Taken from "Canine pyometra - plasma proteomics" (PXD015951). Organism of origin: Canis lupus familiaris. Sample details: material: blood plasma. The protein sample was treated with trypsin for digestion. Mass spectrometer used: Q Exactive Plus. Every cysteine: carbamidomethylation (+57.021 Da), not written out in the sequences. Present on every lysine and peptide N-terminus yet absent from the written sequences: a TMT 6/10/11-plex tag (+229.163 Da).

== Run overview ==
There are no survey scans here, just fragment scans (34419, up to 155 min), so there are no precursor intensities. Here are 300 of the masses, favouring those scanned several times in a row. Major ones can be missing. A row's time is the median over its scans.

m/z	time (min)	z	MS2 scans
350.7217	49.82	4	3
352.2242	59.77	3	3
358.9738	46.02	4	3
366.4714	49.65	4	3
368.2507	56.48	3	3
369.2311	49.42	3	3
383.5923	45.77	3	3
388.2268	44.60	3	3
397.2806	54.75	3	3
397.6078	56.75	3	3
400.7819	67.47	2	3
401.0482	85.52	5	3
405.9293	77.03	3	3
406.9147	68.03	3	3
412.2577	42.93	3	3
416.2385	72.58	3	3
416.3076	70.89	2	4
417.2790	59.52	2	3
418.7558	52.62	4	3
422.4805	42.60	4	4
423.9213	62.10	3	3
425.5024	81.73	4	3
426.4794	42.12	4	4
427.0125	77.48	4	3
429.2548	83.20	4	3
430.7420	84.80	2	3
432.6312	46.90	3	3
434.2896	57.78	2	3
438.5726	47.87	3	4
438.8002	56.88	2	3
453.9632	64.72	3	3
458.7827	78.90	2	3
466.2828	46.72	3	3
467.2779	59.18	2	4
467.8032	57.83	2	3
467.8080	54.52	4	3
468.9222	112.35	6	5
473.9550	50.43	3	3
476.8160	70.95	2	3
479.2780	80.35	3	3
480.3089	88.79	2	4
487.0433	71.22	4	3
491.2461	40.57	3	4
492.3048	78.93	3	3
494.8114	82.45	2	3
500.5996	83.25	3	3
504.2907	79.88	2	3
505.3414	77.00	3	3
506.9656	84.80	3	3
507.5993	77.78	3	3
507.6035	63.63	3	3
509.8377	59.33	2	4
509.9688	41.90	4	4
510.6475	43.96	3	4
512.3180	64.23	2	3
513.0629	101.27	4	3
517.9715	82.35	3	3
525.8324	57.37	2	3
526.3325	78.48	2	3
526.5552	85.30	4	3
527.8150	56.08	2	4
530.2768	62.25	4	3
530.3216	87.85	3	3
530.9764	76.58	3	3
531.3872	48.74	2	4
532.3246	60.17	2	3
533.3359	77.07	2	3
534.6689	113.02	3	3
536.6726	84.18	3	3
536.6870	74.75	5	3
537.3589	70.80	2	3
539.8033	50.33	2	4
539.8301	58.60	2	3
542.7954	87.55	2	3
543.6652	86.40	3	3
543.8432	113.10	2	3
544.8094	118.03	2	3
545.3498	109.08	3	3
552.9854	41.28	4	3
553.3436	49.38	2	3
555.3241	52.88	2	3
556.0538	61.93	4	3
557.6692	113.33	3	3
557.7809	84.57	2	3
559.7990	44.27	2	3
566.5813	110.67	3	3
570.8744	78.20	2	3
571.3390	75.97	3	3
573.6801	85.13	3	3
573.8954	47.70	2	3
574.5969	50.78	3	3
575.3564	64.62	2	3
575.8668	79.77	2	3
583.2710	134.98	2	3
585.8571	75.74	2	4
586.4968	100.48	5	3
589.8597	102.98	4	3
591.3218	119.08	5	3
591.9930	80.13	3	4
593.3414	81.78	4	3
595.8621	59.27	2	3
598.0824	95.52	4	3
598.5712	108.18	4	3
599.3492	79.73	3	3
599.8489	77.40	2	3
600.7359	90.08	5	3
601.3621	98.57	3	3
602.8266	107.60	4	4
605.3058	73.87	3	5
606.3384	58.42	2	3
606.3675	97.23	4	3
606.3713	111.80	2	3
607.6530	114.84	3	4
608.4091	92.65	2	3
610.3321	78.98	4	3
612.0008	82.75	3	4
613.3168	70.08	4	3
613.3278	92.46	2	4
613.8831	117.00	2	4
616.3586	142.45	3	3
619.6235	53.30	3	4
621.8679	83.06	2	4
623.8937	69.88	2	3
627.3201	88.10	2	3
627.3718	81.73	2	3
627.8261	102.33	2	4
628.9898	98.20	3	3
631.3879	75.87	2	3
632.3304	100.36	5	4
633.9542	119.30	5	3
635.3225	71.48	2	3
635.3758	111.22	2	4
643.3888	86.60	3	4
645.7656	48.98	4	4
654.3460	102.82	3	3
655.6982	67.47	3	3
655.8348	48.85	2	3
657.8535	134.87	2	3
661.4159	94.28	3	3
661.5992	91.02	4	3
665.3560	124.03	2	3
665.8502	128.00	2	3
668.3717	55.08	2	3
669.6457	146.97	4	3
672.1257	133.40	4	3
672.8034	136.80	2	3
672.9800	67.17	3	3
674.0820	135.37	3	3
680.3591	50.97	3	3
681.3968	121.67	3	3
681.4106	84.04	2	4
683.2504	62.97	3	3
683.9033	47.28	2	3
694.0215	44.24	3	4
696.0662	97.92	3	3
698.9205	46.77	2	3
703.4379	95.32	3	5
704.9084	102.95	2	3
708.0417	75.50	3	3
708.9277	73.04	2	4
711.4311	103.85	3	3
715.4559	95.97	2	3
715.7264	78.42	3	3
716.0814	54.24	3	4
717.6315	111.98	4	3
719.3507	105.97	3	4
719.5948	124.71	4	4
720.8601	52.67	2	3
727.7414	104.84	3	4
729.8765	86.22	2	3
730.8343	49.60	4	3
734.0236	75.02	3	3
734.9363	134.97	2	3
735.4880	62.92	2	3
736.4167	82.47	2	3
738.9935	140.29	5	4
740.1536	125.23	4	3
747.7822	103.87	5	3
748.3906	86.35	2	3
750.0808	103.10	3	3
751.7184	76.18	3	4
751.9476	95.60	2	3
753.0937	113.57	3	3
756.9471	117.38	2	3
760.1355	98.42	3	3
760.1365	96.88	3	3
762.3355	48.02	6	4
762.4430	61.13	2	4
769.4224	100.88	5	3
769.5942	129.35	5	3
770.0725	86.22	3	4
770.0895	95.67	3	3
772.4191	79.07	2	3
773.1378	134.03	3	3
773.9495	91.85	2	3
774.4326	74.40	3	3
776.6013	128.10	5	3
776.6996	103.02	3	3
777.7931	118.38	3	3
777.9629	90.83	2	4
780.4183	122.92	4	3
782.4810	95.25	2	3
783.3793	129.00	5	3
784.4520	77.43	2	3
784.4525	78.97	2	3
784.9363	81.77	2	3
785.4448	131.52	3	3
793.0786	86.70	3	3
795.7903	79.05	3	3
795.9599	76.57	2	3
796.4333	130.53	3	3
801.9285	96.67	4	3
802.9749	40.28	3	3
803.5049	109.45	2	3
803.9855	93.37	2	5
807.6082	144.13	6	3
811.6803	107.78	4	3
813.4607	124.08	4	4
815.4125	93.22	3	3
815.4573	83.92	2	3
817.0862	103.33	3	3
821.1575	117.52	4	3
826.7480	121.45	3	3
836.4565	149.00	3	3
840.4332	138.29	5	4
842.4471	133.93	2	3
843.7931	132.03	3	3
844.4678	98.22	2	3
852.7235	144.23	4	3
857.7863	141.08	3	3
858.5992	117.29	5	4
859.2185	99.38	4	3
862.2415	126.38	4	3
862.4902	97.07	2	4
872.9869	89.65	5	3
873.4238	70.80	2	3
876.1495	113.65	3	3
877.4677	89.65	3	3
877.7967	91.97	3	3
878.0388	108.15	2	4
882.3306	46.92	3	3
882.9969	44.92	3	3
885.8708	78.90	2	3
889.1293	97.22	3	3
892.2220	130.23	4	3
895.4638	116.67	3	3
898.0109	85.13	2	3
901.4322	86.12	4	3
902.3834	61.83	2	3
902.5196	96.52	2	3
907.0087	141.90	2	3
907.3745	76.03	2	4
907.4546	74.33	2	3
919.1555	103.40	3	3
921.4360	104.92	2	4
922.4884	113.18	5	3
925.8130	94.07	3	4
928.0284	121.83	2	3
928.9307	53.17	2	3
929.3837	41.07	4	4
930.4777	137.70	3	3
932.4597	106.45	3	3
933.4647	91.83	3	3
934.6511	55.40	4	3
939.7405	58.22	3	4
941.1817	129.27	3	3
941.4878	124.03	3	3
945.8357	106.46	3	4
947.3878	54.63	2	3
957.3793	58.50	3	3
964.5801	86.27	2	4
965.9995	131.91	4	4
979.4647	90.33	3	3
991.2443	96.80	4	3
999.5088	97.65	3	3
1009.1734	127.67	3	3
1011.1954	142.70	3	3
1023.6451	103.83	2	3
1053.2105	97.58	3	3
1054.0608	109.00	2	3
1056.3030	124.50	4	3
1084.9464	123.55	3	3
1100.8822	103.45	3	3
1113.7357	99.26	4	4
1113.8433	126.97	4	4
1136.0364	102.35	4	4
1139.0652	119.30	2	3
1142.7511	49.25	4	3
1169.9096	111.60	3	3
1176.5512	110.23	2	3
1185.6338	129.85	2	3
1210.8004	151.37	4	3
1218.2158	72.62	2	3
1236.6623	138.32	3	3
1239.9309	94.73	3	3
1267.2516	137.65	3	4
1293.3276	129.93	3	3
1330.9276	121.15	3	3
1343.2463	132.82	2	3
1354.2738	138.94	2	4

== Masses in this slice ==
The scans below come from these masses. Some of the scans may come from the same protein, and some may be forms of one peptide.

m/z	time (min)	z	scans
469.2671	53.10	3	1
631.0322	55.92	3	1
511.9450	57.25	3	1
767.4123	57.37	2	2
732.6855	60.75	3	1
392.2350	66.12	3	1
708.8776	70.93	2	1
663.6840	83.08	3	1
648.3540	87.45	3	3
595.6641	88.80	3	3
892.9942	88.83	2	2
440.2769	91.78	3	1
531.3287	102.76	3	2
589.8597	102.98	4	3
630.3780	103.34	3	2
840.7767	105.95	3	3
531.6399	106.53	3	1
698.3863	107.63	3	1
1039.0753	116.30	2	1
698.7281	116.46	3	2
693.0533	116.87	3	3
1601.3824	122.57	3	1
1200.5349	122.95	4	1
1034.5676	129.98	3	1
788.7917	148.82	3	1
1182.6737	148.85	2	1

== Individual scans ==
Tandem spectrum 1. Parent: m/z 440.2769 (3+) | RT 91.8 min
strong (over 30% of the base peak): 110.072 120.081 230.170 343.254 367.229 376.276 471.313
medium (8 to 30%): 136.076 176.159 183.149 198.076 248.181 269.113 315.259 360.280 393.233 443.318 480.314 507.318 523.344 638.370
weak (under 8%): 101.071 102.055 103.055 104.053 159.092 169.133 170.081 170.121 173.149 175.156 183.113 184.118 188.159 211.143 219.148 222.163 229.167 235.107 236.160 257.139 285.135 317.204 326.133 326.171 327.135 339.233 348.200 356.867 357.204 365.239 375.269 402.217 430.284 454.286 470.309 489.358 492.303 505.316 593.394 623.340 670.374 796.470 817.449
Identified fragments:
101.071  immonium Q
120.081  immonium F
183.149  internal PL-CO
211.143  internal PL
230.170  whole tag
315.259  a1+
326.171  internal PLD
343.254  b1+
367.229  y4-H2O++
376.276  y1+
443.318  a2+
454.286  b2-NH3+
471.313  b2+
523.344  y2+
638.370  y3+
796.470  b5+
Suggested sequence: LQPLDFK
How sure: almost certain, 98%

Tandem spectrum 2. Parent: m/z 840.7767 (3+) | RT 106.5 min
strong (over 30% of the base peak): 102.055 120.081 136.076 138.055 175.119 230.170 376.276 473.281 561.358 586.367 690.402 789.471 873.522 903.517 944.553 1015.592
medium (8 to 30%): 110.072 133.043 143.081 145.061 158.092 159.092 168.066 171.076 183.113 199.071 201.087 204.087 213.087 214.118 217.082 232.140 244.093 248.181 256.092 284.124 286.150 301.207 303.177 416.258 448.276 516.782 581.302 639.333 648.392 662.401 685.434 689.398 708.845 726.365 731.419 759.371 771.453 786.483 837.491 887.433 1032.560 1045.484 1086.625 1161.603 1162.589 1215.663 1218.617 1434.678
Identified fragments:
102.055  immonium E
120.081  immonium F
143.081  internal AA
145.061  internal GS
158.092  y1-NH3+
175.119  y1+
199.071  internal SE-H2O
201.087  internal EA
214.118  internal VN
217.082  internal SE
230.170  whole tag
232.140  y2+
244.093  internal NE
286.150  y3-NH3+
301.207  b1+
303.177  y3+
416.258  y4+
448.276  b2+
473.281  y5+
561.358  b3+
586.367  y6+
685.434  y7+
690.402  b4+
771.453  b5-H2O+
786.483  y8+
789.471  b5+
873.522  y9+
903.517  b6+
944.553  y10+
1015.592  y11+
1032.560  b7+
1086.625  y12+
1161.603  b8+
1215.663  y13+
1218.617  b9+
1434.678  b11+
Suggested sequence: AFLEVNEEGSEAAASTVIGIAGR
How sure: almost certain, 99%

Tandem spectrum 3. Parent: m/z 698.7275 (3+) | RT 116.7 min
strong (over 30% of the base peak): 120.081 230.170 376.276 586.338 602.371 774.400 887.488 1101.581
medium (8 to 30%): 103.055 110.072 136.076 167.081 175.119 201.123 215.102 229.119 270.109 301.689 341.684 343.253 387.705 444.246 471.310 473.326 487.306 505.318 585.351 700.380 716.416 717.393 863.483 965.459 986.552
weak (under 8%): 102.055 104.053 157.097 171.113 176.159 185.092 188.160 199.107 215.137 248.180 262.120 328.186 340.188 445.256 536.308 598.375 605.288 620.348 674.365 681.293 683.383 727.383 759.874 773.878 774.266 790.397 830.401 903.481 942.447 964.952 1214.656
Identified fragments:
102.055  immonium E
104.053  immonium M
120.081  immonium F
171.113  internal GL
201.123  internal DL-CO
215.102  internal VD
229.119  internal DL
230.170  whole tag
262.120  internal FN
301.689  y3++
328.186  internal LVD
343.253  b1+
376.276  y1+
471.310  b2+
487.306  y2-H2O+
505.318  y2+
586.338  b3+
602.371  y3+
716.416  y4+
790.397  b5+
863.483  y5+
903.481  b6+
Suggested sequence: LQDM[Oxidation]GLVDLFNPEK as its M+1 isotope
How sure: about even, 55%
Could also be: LQDMGLVDLFNP[Oxidation]EK as its M+1 isotope (less likely, 35%)
Too few site-determining ions to place the modification firmly.

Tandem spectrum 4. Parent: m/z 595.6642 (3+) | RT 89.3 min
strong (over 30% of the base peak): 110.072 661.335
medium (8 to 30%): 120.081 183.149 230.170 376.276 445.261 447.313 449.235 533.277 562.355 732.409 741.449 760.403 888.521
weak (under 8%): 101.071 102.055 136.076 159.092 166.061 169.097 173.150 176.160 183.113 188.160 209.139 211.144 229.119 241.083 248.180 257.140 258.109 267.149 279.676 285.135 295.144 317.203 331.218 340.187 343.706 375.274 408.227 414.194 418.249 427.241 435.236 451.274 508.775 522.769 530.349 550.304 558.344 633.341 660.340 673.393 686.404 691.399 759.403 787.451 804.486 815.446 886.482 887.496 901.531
Identified fragments:
101.071  immonium Q
110.072  immonium H
120.081  immonium F
230.170  whole tag
257.140  internal HF-CO
267.149  internal FF-CO
285.135  internal HF
295.144  internal FF
331.218  b1+
376.276  y1+
418.249  b2+
447.313  y2+
449.235  b6++
522.769  b7++
533.277  b3+
633.341  a4+
661.335  b4+
732.409  a5+
741.449  y4+
760.403  b5+
888.521  y5+
Suggested sequence: TSDQVHFFFAK
How sure: almost certain, 99%
Probable second peptide in the scan: SQLQEAPLEWK (3+, m/z 596.34): b2+ 445.261, b3+ 558.344, y2+ 562.355, b4+ 686.404, y3+ 691.399, y4+ 804.486, b5+ 815.446, b6+ 886.482, y5+ 901.531

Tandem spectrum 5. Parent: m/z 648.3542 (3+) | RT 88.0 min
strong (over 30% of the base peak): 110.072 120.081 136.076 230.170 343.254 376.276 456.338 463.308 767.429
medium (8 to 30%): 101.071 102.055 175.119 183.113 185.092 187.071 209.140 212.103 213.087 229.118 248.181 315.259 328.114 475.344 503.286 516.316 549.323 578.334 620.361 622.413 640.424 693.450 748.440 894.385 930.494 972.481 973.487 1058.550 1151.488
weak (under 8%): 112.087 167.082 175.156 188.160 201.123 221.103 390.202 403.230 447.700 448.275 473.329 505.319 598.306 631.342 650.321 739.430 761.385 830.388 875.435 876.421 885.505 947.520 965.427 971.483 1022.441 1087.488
Identified fragments:
101.071  immonium Q
110.072  immonium H
120.081  immonium F
136.076  immonium Y
187.071  internal AD
230.170  whole tag
376.276  y1+
448.275  b2+
463.308  y2+
549.323  b3+
578.334  y3+
598.306  b8++
620.361  b4+
739.430  a5+
748.440  y5+
767.429  b5+
885.505  y6+
930.494  b6+
1058.550  b7+
Suggested sequence: FATAFYQHVADSK
How sure: almost certain, 99%

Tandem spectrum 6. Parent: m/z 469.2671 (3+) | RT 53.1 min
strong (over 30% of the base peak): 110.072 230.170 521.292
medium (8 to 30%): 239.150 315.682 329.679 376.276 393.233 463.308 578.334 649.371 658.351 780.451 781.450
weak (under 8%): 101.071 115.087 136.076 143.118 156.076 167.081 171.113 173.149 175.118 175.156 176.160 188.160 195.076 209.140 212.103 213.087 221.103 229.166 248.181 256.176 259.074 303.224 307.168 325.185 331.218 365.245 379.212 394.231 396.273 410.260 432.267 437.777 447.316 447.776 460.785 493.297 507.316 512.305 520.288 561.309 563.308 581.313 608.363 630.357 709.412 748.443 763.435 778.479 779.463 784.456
Against scan 5, this peptide measures about 537.26 Da lighter. Recurring here: that scan's y1+, y2+, y3+ and y5+. Shifted by that mass, divided by the ion's charge: scan 5's b6+ to 393.233 (b1+ here), b7+ to 521.292 (b2+ here), b8++ to 329.679 (b3++ here).
Identified fragments:
101.071  immonium Q
110.072  immonium H
136.076  immonium Y
143.118  internal VA-CO
171.113  internal VA
230.170  whole tag
329.679  b3++
376.276  y1+
379.212  b4++
393.233  b1+
463.308  y2+
493.297  a2+
521.292  b2+
561.309  y3-NH3+
578.334  y3+
630.357  a3+
649.371  y4+
658.351  b3+
748.443  y5+
Suggested sequence: YQHVADSK
How sure: almost certain, 99%

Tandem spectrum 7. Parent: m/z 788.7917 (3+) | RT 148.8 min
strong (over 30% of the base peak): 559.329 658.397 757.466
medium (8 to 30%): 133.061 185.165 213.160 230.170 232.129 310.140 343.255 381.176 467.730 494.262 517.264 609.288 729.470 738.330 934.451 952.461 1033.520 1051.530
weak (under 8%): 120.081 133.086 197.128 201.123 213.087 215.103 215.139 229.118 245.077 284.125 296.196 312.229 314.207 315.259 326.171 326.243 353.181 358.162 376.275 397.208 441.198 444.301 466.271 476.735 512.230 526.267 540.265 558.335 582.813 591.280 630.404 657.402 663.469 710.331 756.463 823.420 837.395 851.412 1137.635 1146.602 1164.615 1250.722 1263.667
Identified fragments:
133.061  y1+
185.165  internal VL-CO
197.128  internal VP
201.123  internal TV
213.087  internal PD
213.160  internal VL
215.103  y2-NH3+
215.139  internal LT
229.118  internal ID
230.170  whole tag
232.129  y2+
245.077  internal DE
284.125  internal PDA
296.196  internal VVP
310.140  internal PPD
312.229  internal VLV
314.207  internal LTV
315.259  a1+
326.243  internal LVL
343.255  b1+
358.162  internal IDE
381.176  internal PPDA
397.208  internal PDAI
444.301  b2+
494.262  internal PPDAI
559.329  b3+
609.288  internal PPDAID
630.404  a4+
658.397  b4+
729.470  a5+
757.466  b5+
1137.635  b9+
1250.722  b10+
Suggested sequence: ITDVVPPDAIDELTVLVLVN
How sure: highly likely, 90%

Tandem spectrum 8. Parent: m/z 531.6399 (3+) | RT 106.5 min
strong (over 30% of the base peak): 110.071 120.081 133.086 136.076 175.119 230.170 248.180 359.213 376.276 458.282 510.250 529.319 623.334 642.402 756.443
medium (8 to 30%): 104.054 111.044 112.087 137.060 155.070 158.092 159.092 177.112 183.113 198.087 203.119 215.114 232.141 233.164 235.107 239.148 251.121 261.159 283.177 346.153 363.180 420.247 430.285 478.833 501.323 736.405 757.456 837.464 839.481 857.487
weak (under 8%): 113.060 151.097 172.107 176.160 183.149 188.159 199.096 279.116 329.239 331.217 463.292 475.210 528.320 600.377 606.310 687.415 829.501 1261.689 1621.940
Identified fragments:
104.054  immonium M
112.087  immonium R-NH3
120.081  immonium F
158.092  y1-NH3+
175.119  y1+
215.114  y2-NH3+
230.170  whole tag
232.141  y2+
233.164  internal IF-CO
251.121  internal FM-CO
261.159  internal IF
279.116  internal FM
331.217  a1+
346.153  y3-NH3+
359.213  b1+
363.180  y3+
430.285  a2+
458.282  b2+
501.323  a3+
510.250  y4+
529.319  b3+
606.310  y5-NH3+
623.334  y5+
642.402  b4+
756.443  b5+
829.501  a6+
837.464  y7+
839.481  b6-H2O+
857.487  b6+
Suggested sequence: EVALNTIIFMGR
How sure: almost certain, 99%

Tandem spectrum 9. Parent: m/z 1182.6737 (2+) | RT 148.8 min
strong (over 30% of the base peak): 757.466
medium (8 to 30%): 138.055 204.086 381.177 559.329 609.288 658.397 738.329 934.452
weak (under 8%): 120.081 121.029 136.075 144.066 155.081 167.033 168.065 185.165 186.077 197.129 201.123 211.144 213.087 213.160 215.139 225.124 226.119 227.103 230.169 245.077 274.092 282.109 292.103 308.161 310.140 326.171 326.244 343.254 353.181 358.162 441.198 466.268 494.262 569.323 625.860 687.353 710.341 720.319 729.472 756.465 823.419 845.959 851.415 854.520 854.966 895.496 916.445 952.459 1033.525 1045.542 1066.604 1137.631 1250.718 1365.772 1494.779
The same neutral mass as scan 7, at another charge and at about the same time. Shared peaks include scan 7's b1+, b3+, b4+, b5+, b9+ and b10+.
Identified fragments:
230.169  whole tag
310.140  internal PPD
326.244  internal LVL
343.254  b1+
358.162  internal IDE
381.177  internal PPDA
494.262  internal PPDAI
559.329  b3+
609.288  internal PPDAID
658.397  b4+
729.472  a5+
757.466  b5+
854.520  b6+
1066.604  b8+
1137.631  b9+
1250.718  b10+
1494.779  b12+
Suggested sequence: ITDVVPPDAIDELTVLVLVN
How sure: almost certain, 99%

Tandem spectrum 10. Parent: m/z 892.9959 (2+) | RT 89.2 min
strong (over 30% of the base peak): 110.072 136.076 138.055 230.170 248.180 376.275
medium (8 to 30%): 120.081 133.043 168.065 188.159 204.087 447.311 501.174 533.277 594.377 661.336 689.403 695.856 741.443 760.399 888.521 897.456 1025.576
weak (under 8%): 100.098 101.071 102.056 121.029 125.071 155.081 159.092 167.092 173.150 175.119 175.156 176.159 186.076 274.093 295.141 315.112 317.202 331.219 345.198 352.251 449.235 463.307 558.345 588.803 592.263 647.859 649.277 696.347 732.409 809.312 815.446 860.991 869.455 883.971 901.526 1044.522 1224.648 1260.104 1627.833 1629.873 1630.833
The same neutral mass as scan 4, in a different charge state and at about the same time. Recurring here: that scan's b3+, b4+, b5+, b6++, y1+, y2+, y4+ and y5+.
Identified fragments:
101.071  immonium Q
110.072  immonium H
120.081  immonium F
230.170  whole tag
331.219  b1+
376.275  y1+
447.311  y2+
449.235  b6++
533.277  b3+
594.377  y3+
661.336  b4+
696.347  b10-H2O++
732.409  a5+
741.443  y4+
760.399  b5+
883.971  precursor-H2O++
888.521  y5+
897.456  b6+
1025.576  y6+
1044.522  b7+
Suggested sequence: TSDQVHFFFAK
How sure: almost certain, 99%

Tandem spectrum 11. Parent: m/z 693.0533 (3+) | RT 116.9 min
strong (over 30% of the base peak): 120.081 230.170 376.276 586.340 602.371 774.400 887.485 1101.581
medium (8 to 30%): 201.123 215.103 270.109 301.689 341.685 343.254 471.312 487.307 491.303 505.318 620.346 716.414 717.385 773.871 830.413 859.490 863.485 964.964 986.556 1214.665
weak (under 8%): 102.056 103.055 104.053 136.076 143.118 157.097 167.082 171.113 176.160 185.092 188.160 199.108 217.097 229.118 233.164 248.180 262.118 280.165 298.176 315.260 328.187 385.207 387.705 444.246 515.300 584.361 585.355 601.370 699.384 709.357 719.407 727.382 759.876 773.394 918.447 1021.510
Identified fragments:
102.056  immonium E
104.053  immonium M
120.081  immonium F
143.118  internal GL-CO
171.113  internal GL
201.123  internal DL-CO
215.103  internal VD
229.118  internal DL
230.170  whole tag
262.118  internal FN
301.689  y3++
315.260  a1+
328.187  internal LVD
343.254  b1+
376.276  y1+
385.207  internal GLVD
471.312  b2+
487.307  y2-H2O+
505.318  y2+
584.361  y3-H2O+
586.340  b3+
602.371  y3+
716.414  y4+
717.385  b4+
774.400  b5+
859.490  a6+
863.485  y5+
887.485  b6+
986.556  b7+
1101.581  b8+
1214.665  b9+
Suggested sequence: LQDMGLVDLFNPEK
How sure: almost certain, 99%

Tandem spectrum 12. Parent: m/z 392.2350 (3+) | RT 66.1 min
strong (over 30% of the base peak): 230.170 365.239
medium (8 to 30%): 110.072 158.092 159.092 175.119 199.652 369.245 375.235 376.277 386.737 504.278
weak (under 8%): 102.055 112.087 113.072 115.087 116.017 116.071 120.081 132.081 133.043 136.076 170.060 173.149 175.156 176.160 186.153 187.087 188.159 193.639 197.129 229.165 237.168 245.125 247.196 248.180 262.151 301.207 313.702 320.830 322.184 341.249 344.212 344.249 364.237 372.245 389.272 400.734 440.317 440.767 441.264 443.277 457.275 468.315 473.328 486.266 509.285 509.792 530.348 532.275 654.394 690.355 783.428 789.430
Identified fragments:
102.055  immonium E
112.087  immonium R-NH3
158.092  y1-NH3+
159.092  immonium W
175.119  y1+
193.639  b1++
230.170  whole tag
245.125  y2-NH3+
262.151  y2+
375.235  y3+
400.734  b4++
457.275  b5++
468.315  b2-NH3+
486.266  y4-H2O+
504.278  y4+
654.394  b3-NH3+
690.355  y5+
783.428  b4-NH3+
789.430  y6+
Suggested sequence: RVWELSR
How sure: almost certain, 99%

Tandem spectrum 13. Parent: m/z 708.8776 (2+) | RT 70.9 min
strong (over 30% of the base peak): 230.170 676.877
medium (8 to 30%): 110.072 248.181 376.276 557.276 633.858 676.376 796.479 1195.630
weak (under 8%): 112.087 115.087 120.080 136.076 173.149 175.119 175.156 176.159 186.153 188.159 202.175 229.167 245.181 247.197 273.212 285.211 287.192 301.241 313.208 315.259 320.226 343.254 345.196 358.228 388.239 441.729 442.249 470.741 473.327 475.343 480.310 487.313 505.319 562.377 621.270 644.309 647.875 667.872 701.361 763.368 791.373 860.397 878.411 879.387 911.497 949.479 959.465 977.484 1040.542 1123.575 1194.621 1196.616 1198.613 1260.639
Identified fragments:
120.080  immonium F
230.170  whole tag
376.276  y1+
442.249  b2-CH4SO+
475.343  y2+
557.276  b3-CH4SO+
562.377  y3+
621.270  b3+
644.309  b4-CH4SO+
676.877  precursor-CH4SO++
791.373  b5-CH4SO+
796.479  y5+
878.411  b6-CH4SO+
911.497  y6+
1040.542  y7+
Suggested sequence: M[Oxidation]EDSFSVK
How sure: highly likely, 85%

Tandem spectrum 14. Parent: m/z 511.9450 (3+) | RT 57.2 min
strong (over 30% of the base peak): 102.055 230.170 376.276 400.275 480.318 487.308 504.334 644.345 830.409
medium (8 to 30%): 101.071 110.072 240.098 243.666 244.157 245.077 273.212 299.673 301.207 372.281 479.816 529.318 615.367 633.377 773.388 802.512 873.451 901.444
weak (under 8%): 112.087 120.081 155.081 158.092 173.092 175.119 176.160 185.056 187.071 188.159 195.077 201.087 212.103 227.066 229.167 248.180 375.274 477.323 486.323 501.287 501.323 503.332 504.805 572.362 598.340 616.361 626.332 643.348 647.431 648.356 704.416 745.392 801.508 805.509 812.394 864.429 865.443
Identified fragments:
101.071  immonium Q
102.055  immonium E
173.092  internal AE-CO
187.071  internal EG
201.087  internal AE
227.066  internal ED-H2O
230.170  whole tag
244.157  y2-NH3++
245.077  internal ED
273.212  a1+
301.207  b1+
372.281  a2+
376.276  y1+
400.275  b2+
486.323  y2-H2O+
487.308  y2-NH3+
501.323  a3+
504.334  y2+
529.318  b3+
615.367  y3-H2O+
626.332  b4-H2O+
633.377  y3+
644.345  b4+
704.416  y4+
745.392  a5+
773.388  b5+
812.394  b6-H2O+
830.409  b6+
873.451  y6-NH3+
901.444  b7+
Suggested sequence: AVEDEGAEQK
How sure: almost certain, 99%

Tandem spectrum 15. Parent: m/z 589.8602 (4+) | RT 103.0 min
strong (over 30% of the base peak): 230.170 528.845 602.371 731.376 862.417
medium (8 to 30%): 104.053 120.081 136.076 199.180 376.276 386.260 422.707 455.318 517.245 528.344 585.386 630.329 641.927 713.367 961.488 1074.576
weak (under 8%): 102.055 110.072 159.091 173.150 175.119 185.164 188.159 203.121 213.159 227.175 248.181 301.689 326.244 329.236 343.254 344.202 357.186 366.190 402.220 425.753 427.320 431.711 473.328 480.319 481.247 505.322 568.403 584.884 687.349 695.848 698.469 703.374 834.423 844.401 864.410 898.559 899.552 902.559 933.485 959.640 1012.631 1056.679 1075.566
Identified fragments:
102.055  immonium E
104.053  immonium M
185.164  internal VL-CO
199.180  internal LI-CO
213.159  internal VL
227.175  internal LI
230.170  whole tag
301.689  y3++
326.244  internal VLI
344.202  internal MVL
376.276  y1+
402.220  b2+
427.320  internal PK-CO
455.318  internal PK
480.319  y4++
505.322  y2+
517.245  b3+
528.845  y5++
568.403  internal LPK
585.386  y6++
602.371  y3+
630.329  b4+
641.927  y7++
698.469  y8++
713.367  b5-H2O+
731.376  b5+
834.423  a6+
844.401  b6-H2O+
862.417  b6+
933.485  a7+
961.488  b7+
1056.679  y5+
1074.576  b8+
Suggested sequence: GDDITMVLILPKPEK
How sure: almost certain, 99%

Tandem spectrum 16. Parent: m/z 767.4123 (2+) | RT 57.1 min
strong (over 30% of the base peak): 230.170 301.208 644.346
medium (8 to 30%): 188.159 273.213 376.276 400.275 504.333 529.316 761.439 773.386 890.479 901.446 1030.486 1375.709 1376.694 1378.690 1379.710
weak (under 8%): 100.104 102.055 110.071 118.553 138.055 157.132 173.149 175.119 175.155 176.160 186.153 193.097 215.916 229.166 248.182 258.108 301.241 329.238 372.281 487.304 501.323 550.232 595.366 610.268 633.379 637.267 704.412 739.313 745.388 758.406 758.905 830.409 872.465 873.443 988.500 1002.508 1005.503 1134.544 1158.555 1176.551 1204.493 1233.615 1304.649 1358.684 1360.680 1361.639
The same neutral mass as scan 14, at another charge and at about the same time. The peaks in common include that scan's b4+, b5+, b6+, b7+, y1+, y2+, y3+ and y4+.
Identified fragments:
102.055  immonium E
230.170  whole tag
258.108  internal EQ
273.213  a1+
301.208  b1+
372.281  a2+
376.276  y1+
400.275  b2+
487.304  y2-NH3+
501.323  a3+
504.333  y2+
529.316  b3+
633.379  y3+
644.346  b4+
704.412  y4+
745.388  a5+
758.406  precursor-H2O++
758.905  precursor-NH3++
761.439  y5+
773.386  b5+
830.409  b6+
872.465  y6-H2O+
873.443  y6-NH3+
890.479  y6+
901.446  b7+
1005.503  y7+
1030.486  b8+
1134.544  y8+
1158.555  b9+
1233.615  y9+
Suggested sequence: AVEDEGAEQK
How sure: almost certain, 99%

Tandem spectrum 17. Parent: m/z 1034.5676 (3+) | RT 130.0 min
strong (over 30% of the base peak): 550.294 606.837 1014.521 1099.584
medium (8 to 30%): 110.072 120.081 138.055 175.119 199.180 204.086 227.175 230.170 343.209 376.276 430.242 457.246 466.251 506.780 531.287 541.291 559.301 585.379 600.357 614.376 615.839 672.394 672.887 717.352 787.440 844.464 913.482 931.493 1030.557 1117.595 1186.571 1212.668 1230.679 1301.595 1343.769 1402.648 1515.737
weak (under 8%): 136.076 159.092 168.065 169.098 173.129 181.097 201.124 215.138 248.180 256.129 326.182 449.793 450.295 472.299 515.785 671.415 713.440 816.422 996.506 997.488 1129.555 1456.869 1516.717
Identified fragments:
110.072  immonium H
159.092  immonium W
175.119  y1+
230.170  whole tag
606.837  y11-H2O++
615.839  y11++
672.394  y12++
1212.668  y11-H2O+
1230.679  y11+
1343.769  y12+
Suggested sequence: VTELILQHQNPQQLSSNLWAAVRAR
How sure: less likely, 25%
Could also be: ELISSAPSLPVPEKESTGTSSSRQR (less likely, 10%)
The evidence is split between these peptides.

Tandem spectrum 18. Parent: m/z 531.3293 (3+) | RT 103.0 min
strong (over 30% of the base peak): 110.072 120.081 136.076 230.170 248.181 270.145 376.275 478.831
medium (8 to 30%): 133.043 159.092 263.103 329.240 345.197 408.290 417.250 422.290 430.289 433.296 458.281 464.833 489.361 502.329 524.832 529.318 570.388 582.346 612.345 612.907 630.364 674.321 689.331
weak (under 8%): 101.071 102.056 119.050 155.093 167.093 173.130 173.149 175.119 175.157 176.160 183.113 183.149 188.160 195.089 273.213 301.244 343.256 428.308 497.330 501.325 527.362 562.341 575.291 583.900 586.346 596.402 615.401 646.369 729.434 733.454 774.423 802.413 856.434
Identified fragments: none made
Suggested sequence: not identified

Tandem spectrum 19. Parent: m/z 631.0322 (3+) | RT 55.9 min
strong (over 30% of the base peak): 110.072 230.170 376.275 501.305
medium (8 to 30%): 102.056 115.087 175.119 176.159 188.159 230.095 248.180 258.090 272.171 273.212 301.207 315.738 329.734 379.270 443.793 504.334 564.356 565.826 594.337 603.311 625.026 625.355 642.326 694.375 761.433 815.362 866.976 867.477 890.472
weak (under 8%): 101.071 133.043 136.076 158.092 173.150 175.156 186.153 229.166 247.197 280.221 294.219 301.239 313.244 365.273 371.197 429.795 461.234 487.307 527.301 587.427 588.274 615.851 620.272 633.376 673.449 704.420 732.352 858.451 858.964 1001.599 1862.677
Against scan 14, the neutral mass is about 357.26 Da heavier. Shared peaks include that scan's y1+, y2+, y3+ and y4+. Shifted by that mass: scan 14's b4+ to 1001.599 (b5+ here).
Identified fragments:
101.071  immonium Q
102.056  immonium E
230.170  whole tag
294.219  b1++
329.734  b2++
376.275  y1+
379.270  b3++
443.793  b4++
487.307  y2-NH3+
501.305  b5++
504.334  y2+
565.826  b6++
587.427  b1+
594.337  b7++
625.026  precursor-H2O+++
625.355  precursor-NH3+++
633.376  y3+
694.375  b9++
704.420  y4+
761.433  y5+
890.472  y6+
1001.599  b5+
Suggested sequence: KAVEDEGAEQK
How sure: almost certain, 99%

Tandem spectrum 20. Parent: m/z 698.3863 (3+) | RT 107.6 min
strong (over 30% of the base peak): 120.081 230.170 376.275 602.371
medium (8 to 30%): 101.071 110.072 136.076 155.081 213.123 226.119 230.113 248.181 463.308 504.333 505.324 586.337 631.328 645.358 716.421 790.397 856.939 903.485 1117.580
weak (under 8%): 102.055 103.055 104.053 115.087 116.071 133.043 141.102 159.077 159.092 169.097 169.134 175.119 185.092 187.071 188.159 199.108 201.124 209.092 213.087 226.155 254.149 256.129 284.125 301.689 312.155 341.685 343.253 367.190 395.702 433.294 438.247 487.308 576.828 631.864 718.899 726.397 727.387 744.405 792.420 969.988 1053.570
Against scan 11, the neutral mass is about 16.00 Da heavier. Recurring here: that scan's b1+, b3+, y1+, y2+, y3+, y3++ and y4+. Shifted by that mass: scan 11's b5+ to 790.397, b6+ to 903.485, b8+ to 1117.580.
Identified fragments:
101.071  immonium Q
102.055  immonium E
104.053  immonium M
120.081  immonium F
230.170  whole tag
301.689  y3++
343.253  b1+
376.275  y1+
487.308  y2-H2O+
505.324  y2+
586.337  b3+
602.371  y3+
716.421  y4+
726.397  b5-CH4SO+
790.397  b5+
903.485  b6+
1117.580  b8+
Suggested sequence: LQDM[Oxidation]GLVDLFNPEK
How sure: almost certain, 99%

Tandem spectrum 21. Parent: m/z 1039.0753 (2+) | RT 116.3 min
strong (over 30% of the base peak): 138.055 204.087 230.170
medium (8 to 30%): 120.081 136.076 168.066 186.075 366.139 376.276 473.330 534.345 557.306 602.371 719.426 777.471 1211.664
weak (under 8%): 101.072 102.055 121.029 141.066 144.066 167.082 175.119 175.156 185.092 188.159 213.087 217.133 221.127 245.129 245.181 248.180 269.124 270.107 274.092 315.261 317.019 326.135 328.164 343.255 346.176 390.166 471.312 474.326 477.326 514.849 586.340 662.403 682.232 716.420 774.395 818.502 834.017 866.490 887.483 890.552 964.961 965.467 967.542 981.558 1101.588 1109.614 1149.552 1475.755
Same neutral mass as scan 11, in a different charge state. Recurring here: scan 11's b2+, b3+, b5+, b6+, b8+, y1+, y3+ and y4+.
Identified fragments:
101.072  immonium Q
102.055  immonium E
120.081  immonium F
230.170  whole tag
315.261  a1+
343.255  b1+
376.276  y1+
471.312  b2+
586.340  b3+
602.371  y3+
716.420  y4+
774.395  b5+
887.483  b6+
1101.588  b8+
Suggested sequence: LQDMGLVDLFNPEK
How sure: highly likely, 90%

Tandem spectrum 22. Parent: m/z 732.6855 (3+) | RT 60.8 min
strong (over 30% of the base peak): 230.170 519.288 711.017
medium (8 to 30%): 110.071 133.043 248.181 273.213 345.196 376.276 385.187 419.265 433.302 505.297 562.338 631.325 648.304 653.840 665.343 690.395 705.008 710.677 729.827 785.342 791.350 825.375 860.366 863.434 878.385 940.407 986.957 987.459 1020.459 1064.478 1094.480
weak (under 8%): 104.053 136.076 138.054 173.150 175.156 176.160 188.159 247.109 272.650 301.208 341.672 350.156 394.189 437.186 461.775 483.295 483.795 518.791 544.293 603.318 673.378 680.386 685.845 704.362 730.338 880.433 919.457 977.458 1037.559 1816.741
Identified fragments:
104.053  immonium M
133.043  immonium C(cam)
136.076  immonium Y
230.170  whole tag
273.213  a1+
301.208  b1+
376.276  y1+
433.302  y2+
544.293  b4+
562.338  y3+
631.325  b5+
673.378  y4-NH3+
690.395  y4+
791.350  b6+
860.366  b7-H2O+
878.385  b7+
977.458  b8+
1064.478  b9+
Suggested sequence: AGGESCSVSM[Oxidation]MYQEGK as its M+1 isotope
How sure: about even, 45%
Could also be: AGGESCSVSMM[Oxidation]YQEGK as its M+1 isotope (about even, 40%)
Too few site-determining ions to place the modification firmly.

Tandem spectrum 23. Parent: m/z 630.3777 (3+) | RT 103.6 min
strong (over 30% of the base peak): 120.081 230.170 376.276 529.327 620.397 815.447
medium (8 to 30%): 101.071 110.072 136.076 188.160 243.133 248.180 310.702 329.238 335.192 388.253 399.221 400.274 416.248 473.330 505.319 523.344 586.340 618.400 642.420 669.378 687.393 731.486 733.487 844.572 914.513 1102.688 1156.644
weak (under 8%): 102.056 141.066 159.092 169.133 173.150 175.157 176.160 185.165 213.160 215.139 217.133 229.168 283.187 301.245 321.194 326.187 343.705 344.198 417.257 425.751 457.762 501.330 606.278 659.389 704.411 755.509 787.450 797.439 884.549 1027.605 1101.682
Identified fragments:
101.071  immonium Q
102.056  immonium E
120.081  immonium F
185.165  internal VL-CO
213.160  internal VL
215.139  internal LE-CO
230.170  whole tag
243.133  internal LE
301.245  a1+
310.702  y3++
329.238  b1+
376.276  y1+
400.274  b2+
501.330  a3+
523.344  y2+
529.327  b3+
586.340  b4+
620.397  y3+
659.389  a5+
669.378  b5-H2O+
687.393  b5+
733.487  y4+
787.450  a6+
797.439  b6-H2O+
815.447  b6+
914.513  b7+
1027.605  b8+
1156.644  b9+
Suggested sequence: VAEGTQVLELPFK
How sure: almost certain, 99%

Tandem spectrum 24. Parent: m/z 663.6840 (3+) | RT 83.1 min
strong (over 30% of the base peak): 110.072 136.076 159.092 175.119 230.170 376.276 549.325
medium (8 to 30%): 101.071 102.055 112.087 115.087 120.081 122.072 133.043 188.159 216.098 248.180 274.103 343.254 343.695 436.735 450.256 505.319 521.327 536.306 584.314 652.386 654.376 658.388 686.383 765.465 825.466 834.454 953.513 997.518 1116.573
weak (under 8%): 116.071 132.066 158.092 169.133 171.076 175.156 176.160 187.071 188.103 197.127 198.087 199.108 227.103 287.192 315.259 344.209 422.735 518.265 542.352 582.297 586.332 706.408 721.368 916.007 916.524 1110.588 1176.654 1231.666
Identified fragments: none made
Suggested sequence: unidentified

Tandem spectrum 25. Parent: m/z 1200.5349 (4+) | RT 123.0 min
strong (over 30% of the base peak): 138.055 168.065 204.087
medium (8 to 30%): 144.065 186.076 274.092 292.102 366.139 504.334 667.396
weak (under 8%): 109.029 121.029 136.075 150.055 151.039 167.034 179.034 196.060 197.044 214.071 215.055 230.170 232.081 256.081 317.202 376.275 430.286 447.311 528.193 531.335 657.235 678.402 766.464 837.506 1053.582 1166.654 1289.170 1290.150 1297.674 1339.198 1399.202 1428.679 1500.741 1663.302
Identified fragments:
136.075  immonium Y
138.055  HexNAc fragment oxonium
144.065  HexNAc fragment oxonium
168.065  HexNAc-2H2O oxonium
186.076  HexNAc-H2O oxonium
204.087  HexNAc oxonium
230.170  whole tag
274.092  NeuAc-H2O oxonium
292.102  NeuAc oxonium
317.202  b1+
366.139  HexHexNAc oxonium
376.275  y1+
430.286  b2+
447.311  y2+
504.334  y3+
528.193  Hex2HexNAc oxonium
531.335  b3+
657.235  HexHexNAcNeuAc oxonium
667.396  y4+
678.402  b4+
766.464  y5+
837.506  y6+
1053.582  y8+
1166.654  y9+
1297.674  Y0++
1399.202  Y1++
1428.679  b10+
1500.741  Y2++
Suggested sequence: SLTFN[Glycan:HexNAc4Hex5NeuAc2]ETYQDISEAVYGAK
How sure: highly likely, 90%

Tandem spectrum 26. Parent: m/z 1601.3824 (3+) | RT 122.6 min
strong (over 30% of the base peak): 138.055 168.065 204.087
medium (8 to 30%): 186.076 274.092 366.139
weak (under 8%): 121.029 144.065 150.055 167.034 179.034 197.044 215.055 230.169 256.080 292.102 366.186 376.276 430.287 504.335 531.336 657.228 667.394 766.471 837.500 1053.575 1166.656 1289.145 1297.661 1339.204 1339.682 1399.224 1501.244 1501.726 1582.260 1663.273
Identified fragments:
138.055  HexNAc fragment oxonium
144.065  HexNAc fragment oxonium
168.065  HexNAc-2H2O oxonium
186.076  HexNAc-H2O oxonium
204.087  HexNAc oxonium
230.169  whole tag
274.092  NeuAc-H2O oxonium
292.102  NeuAc oxonium
366.139  HexHexNAc oxonium
376.276  y1+
430.287  b2+
504.335  y3+
531.336  b3+
657.228  HexHexNAcNeuAc oxonium
667.394  y4+
766.471  y5+
837.500  y6+
1053.575  y8+
1166.656  y9+
1297.661  Y0++
1399.224  Y1++
Suggested sequence: SLTFNETYQDISEAVYGAK, glycosylated (about 2206 Da of glycan, composition uncertain), taking the precursor as the M+2 isotope peak
How sure: highly likely, 90%

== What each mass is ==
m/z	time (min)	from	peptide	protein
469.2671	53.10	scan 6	YQHVADSK	Antithrombin-III (A0A8C0M2D1)
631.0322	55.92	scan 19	KAVEDEGAEQK	Antithrombin-III (A0A8C0M2D1)
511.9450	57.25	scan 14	AVEDEGAEQK	Antithrombin-III (A0A8C0M2D1)
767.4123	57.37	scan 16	AVEDEGAEQK	Antithrombin-III (A0A8C0M2D1)
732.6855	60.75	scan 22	AGGESCSVSM[Oxidation]MYQEGK as its M+1 isotope (site uncertain)	Antithrombin-III (A0A8C0M2D1)
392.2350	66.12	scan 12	RVWELSR	Antithrombin-III (A0A8C0M2D1)
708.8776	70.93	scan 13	M[Oxidation]EDSFSVK	Antithrombin-III (A0A8C0M2D1)
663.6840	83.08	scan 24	not assigned	-
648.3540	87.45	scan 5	FATAFYQHVADSK	Antithrombin-III (A0A8C0M2D1)
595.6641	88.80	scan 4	TSDQVHFFFAK	Antithrombin-III (A0A8C0M2D1)
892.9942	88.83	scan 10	TSDQVHFFFAK	Antithrombin-III (A0A8C0M2D1)
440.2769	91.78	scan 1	LQPLDFK	Antithrombin-III (A0A8C0M2D1)
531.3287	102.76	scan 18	not assigned	-
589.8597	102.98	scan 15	GDDITMVLILPKPEK	Antithrombin-III (A0A8C0M2D1)
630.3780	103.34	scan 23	VAEGTQVLELPFK	Antithrombin-III (A0A8C0M2D1)
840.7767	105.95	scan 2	AFLEVNEEGSEAAASTVIGIAGR	Antithrombin-III (A0A8C0M2D1)
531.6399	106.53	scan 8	EVALNTIIFMGR	Antithrombin-III (A0A8C0M2D1)
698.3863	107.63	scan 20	LQDM[Oxidation]GLVDLFNPEK	Antithrombin-III (A0A8C0M2D1)
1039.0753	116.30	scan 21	LQDMGLVDLFNPEK	Antithrombin-III (A0A8C0M2D1)
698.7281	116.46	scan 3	LQDM[Oxidation]GLVDLFNPEK as its M+1 isotope (site uncertain)	Antithrombin-III (A0A8C0M2D1)
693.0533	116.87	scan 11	LQDMGLVDLFNPEK	Antithrombin-III (A0A8C0M2D1)
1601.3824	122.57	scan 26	SLTFNETYQDISEAVYGAK, glycosylated (about 2206 Da of glycan, composition uncertain), taking the precursor as the M+2 isotope peak	Antithrombin-III (A0A8C0M2D1)
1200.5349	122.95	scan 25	SLTFN[Glycan:HexNAc4Hex5NeuAc2]ETYQDISEAVYGAK	Antithrombin-III (A0A8C0M2D1)
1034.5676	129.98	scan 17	VTELILQHQNPQQLSSNLWAAVRAR (only a guess)	Antithrombin-III (A0A8C0M2D1), if the peptide is right
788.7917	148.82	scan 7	ITDVVPPDAIDELTVLVLVN	Antithrombin-III (A0A8C0M2D1)
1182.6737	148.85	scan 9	ITDVVPPDAIDELTVLVLVN	Antithrombin-III (A0A8C0M2D1)

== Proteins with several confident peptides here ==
- Scans 1, 2, 3, 4, 5, 6, 7, 8, 9, 10, 11, 12, 13, 14, 15, 16, 19, 20, 21, 22, 23, 25 and 26: 16 peptides of Antithrombin-III (A0A8C0M2D1). These scans cover residues 1218-1228, 1236-1242, 1247-1259, 1304-1314, 1340-1365, 1387-1406, 1431-1446, 1452-1479, 1514-1521, 1524-1537, 1560-1582 and 1603-1614 of its 1621 residues. Scan 17 may belong here too.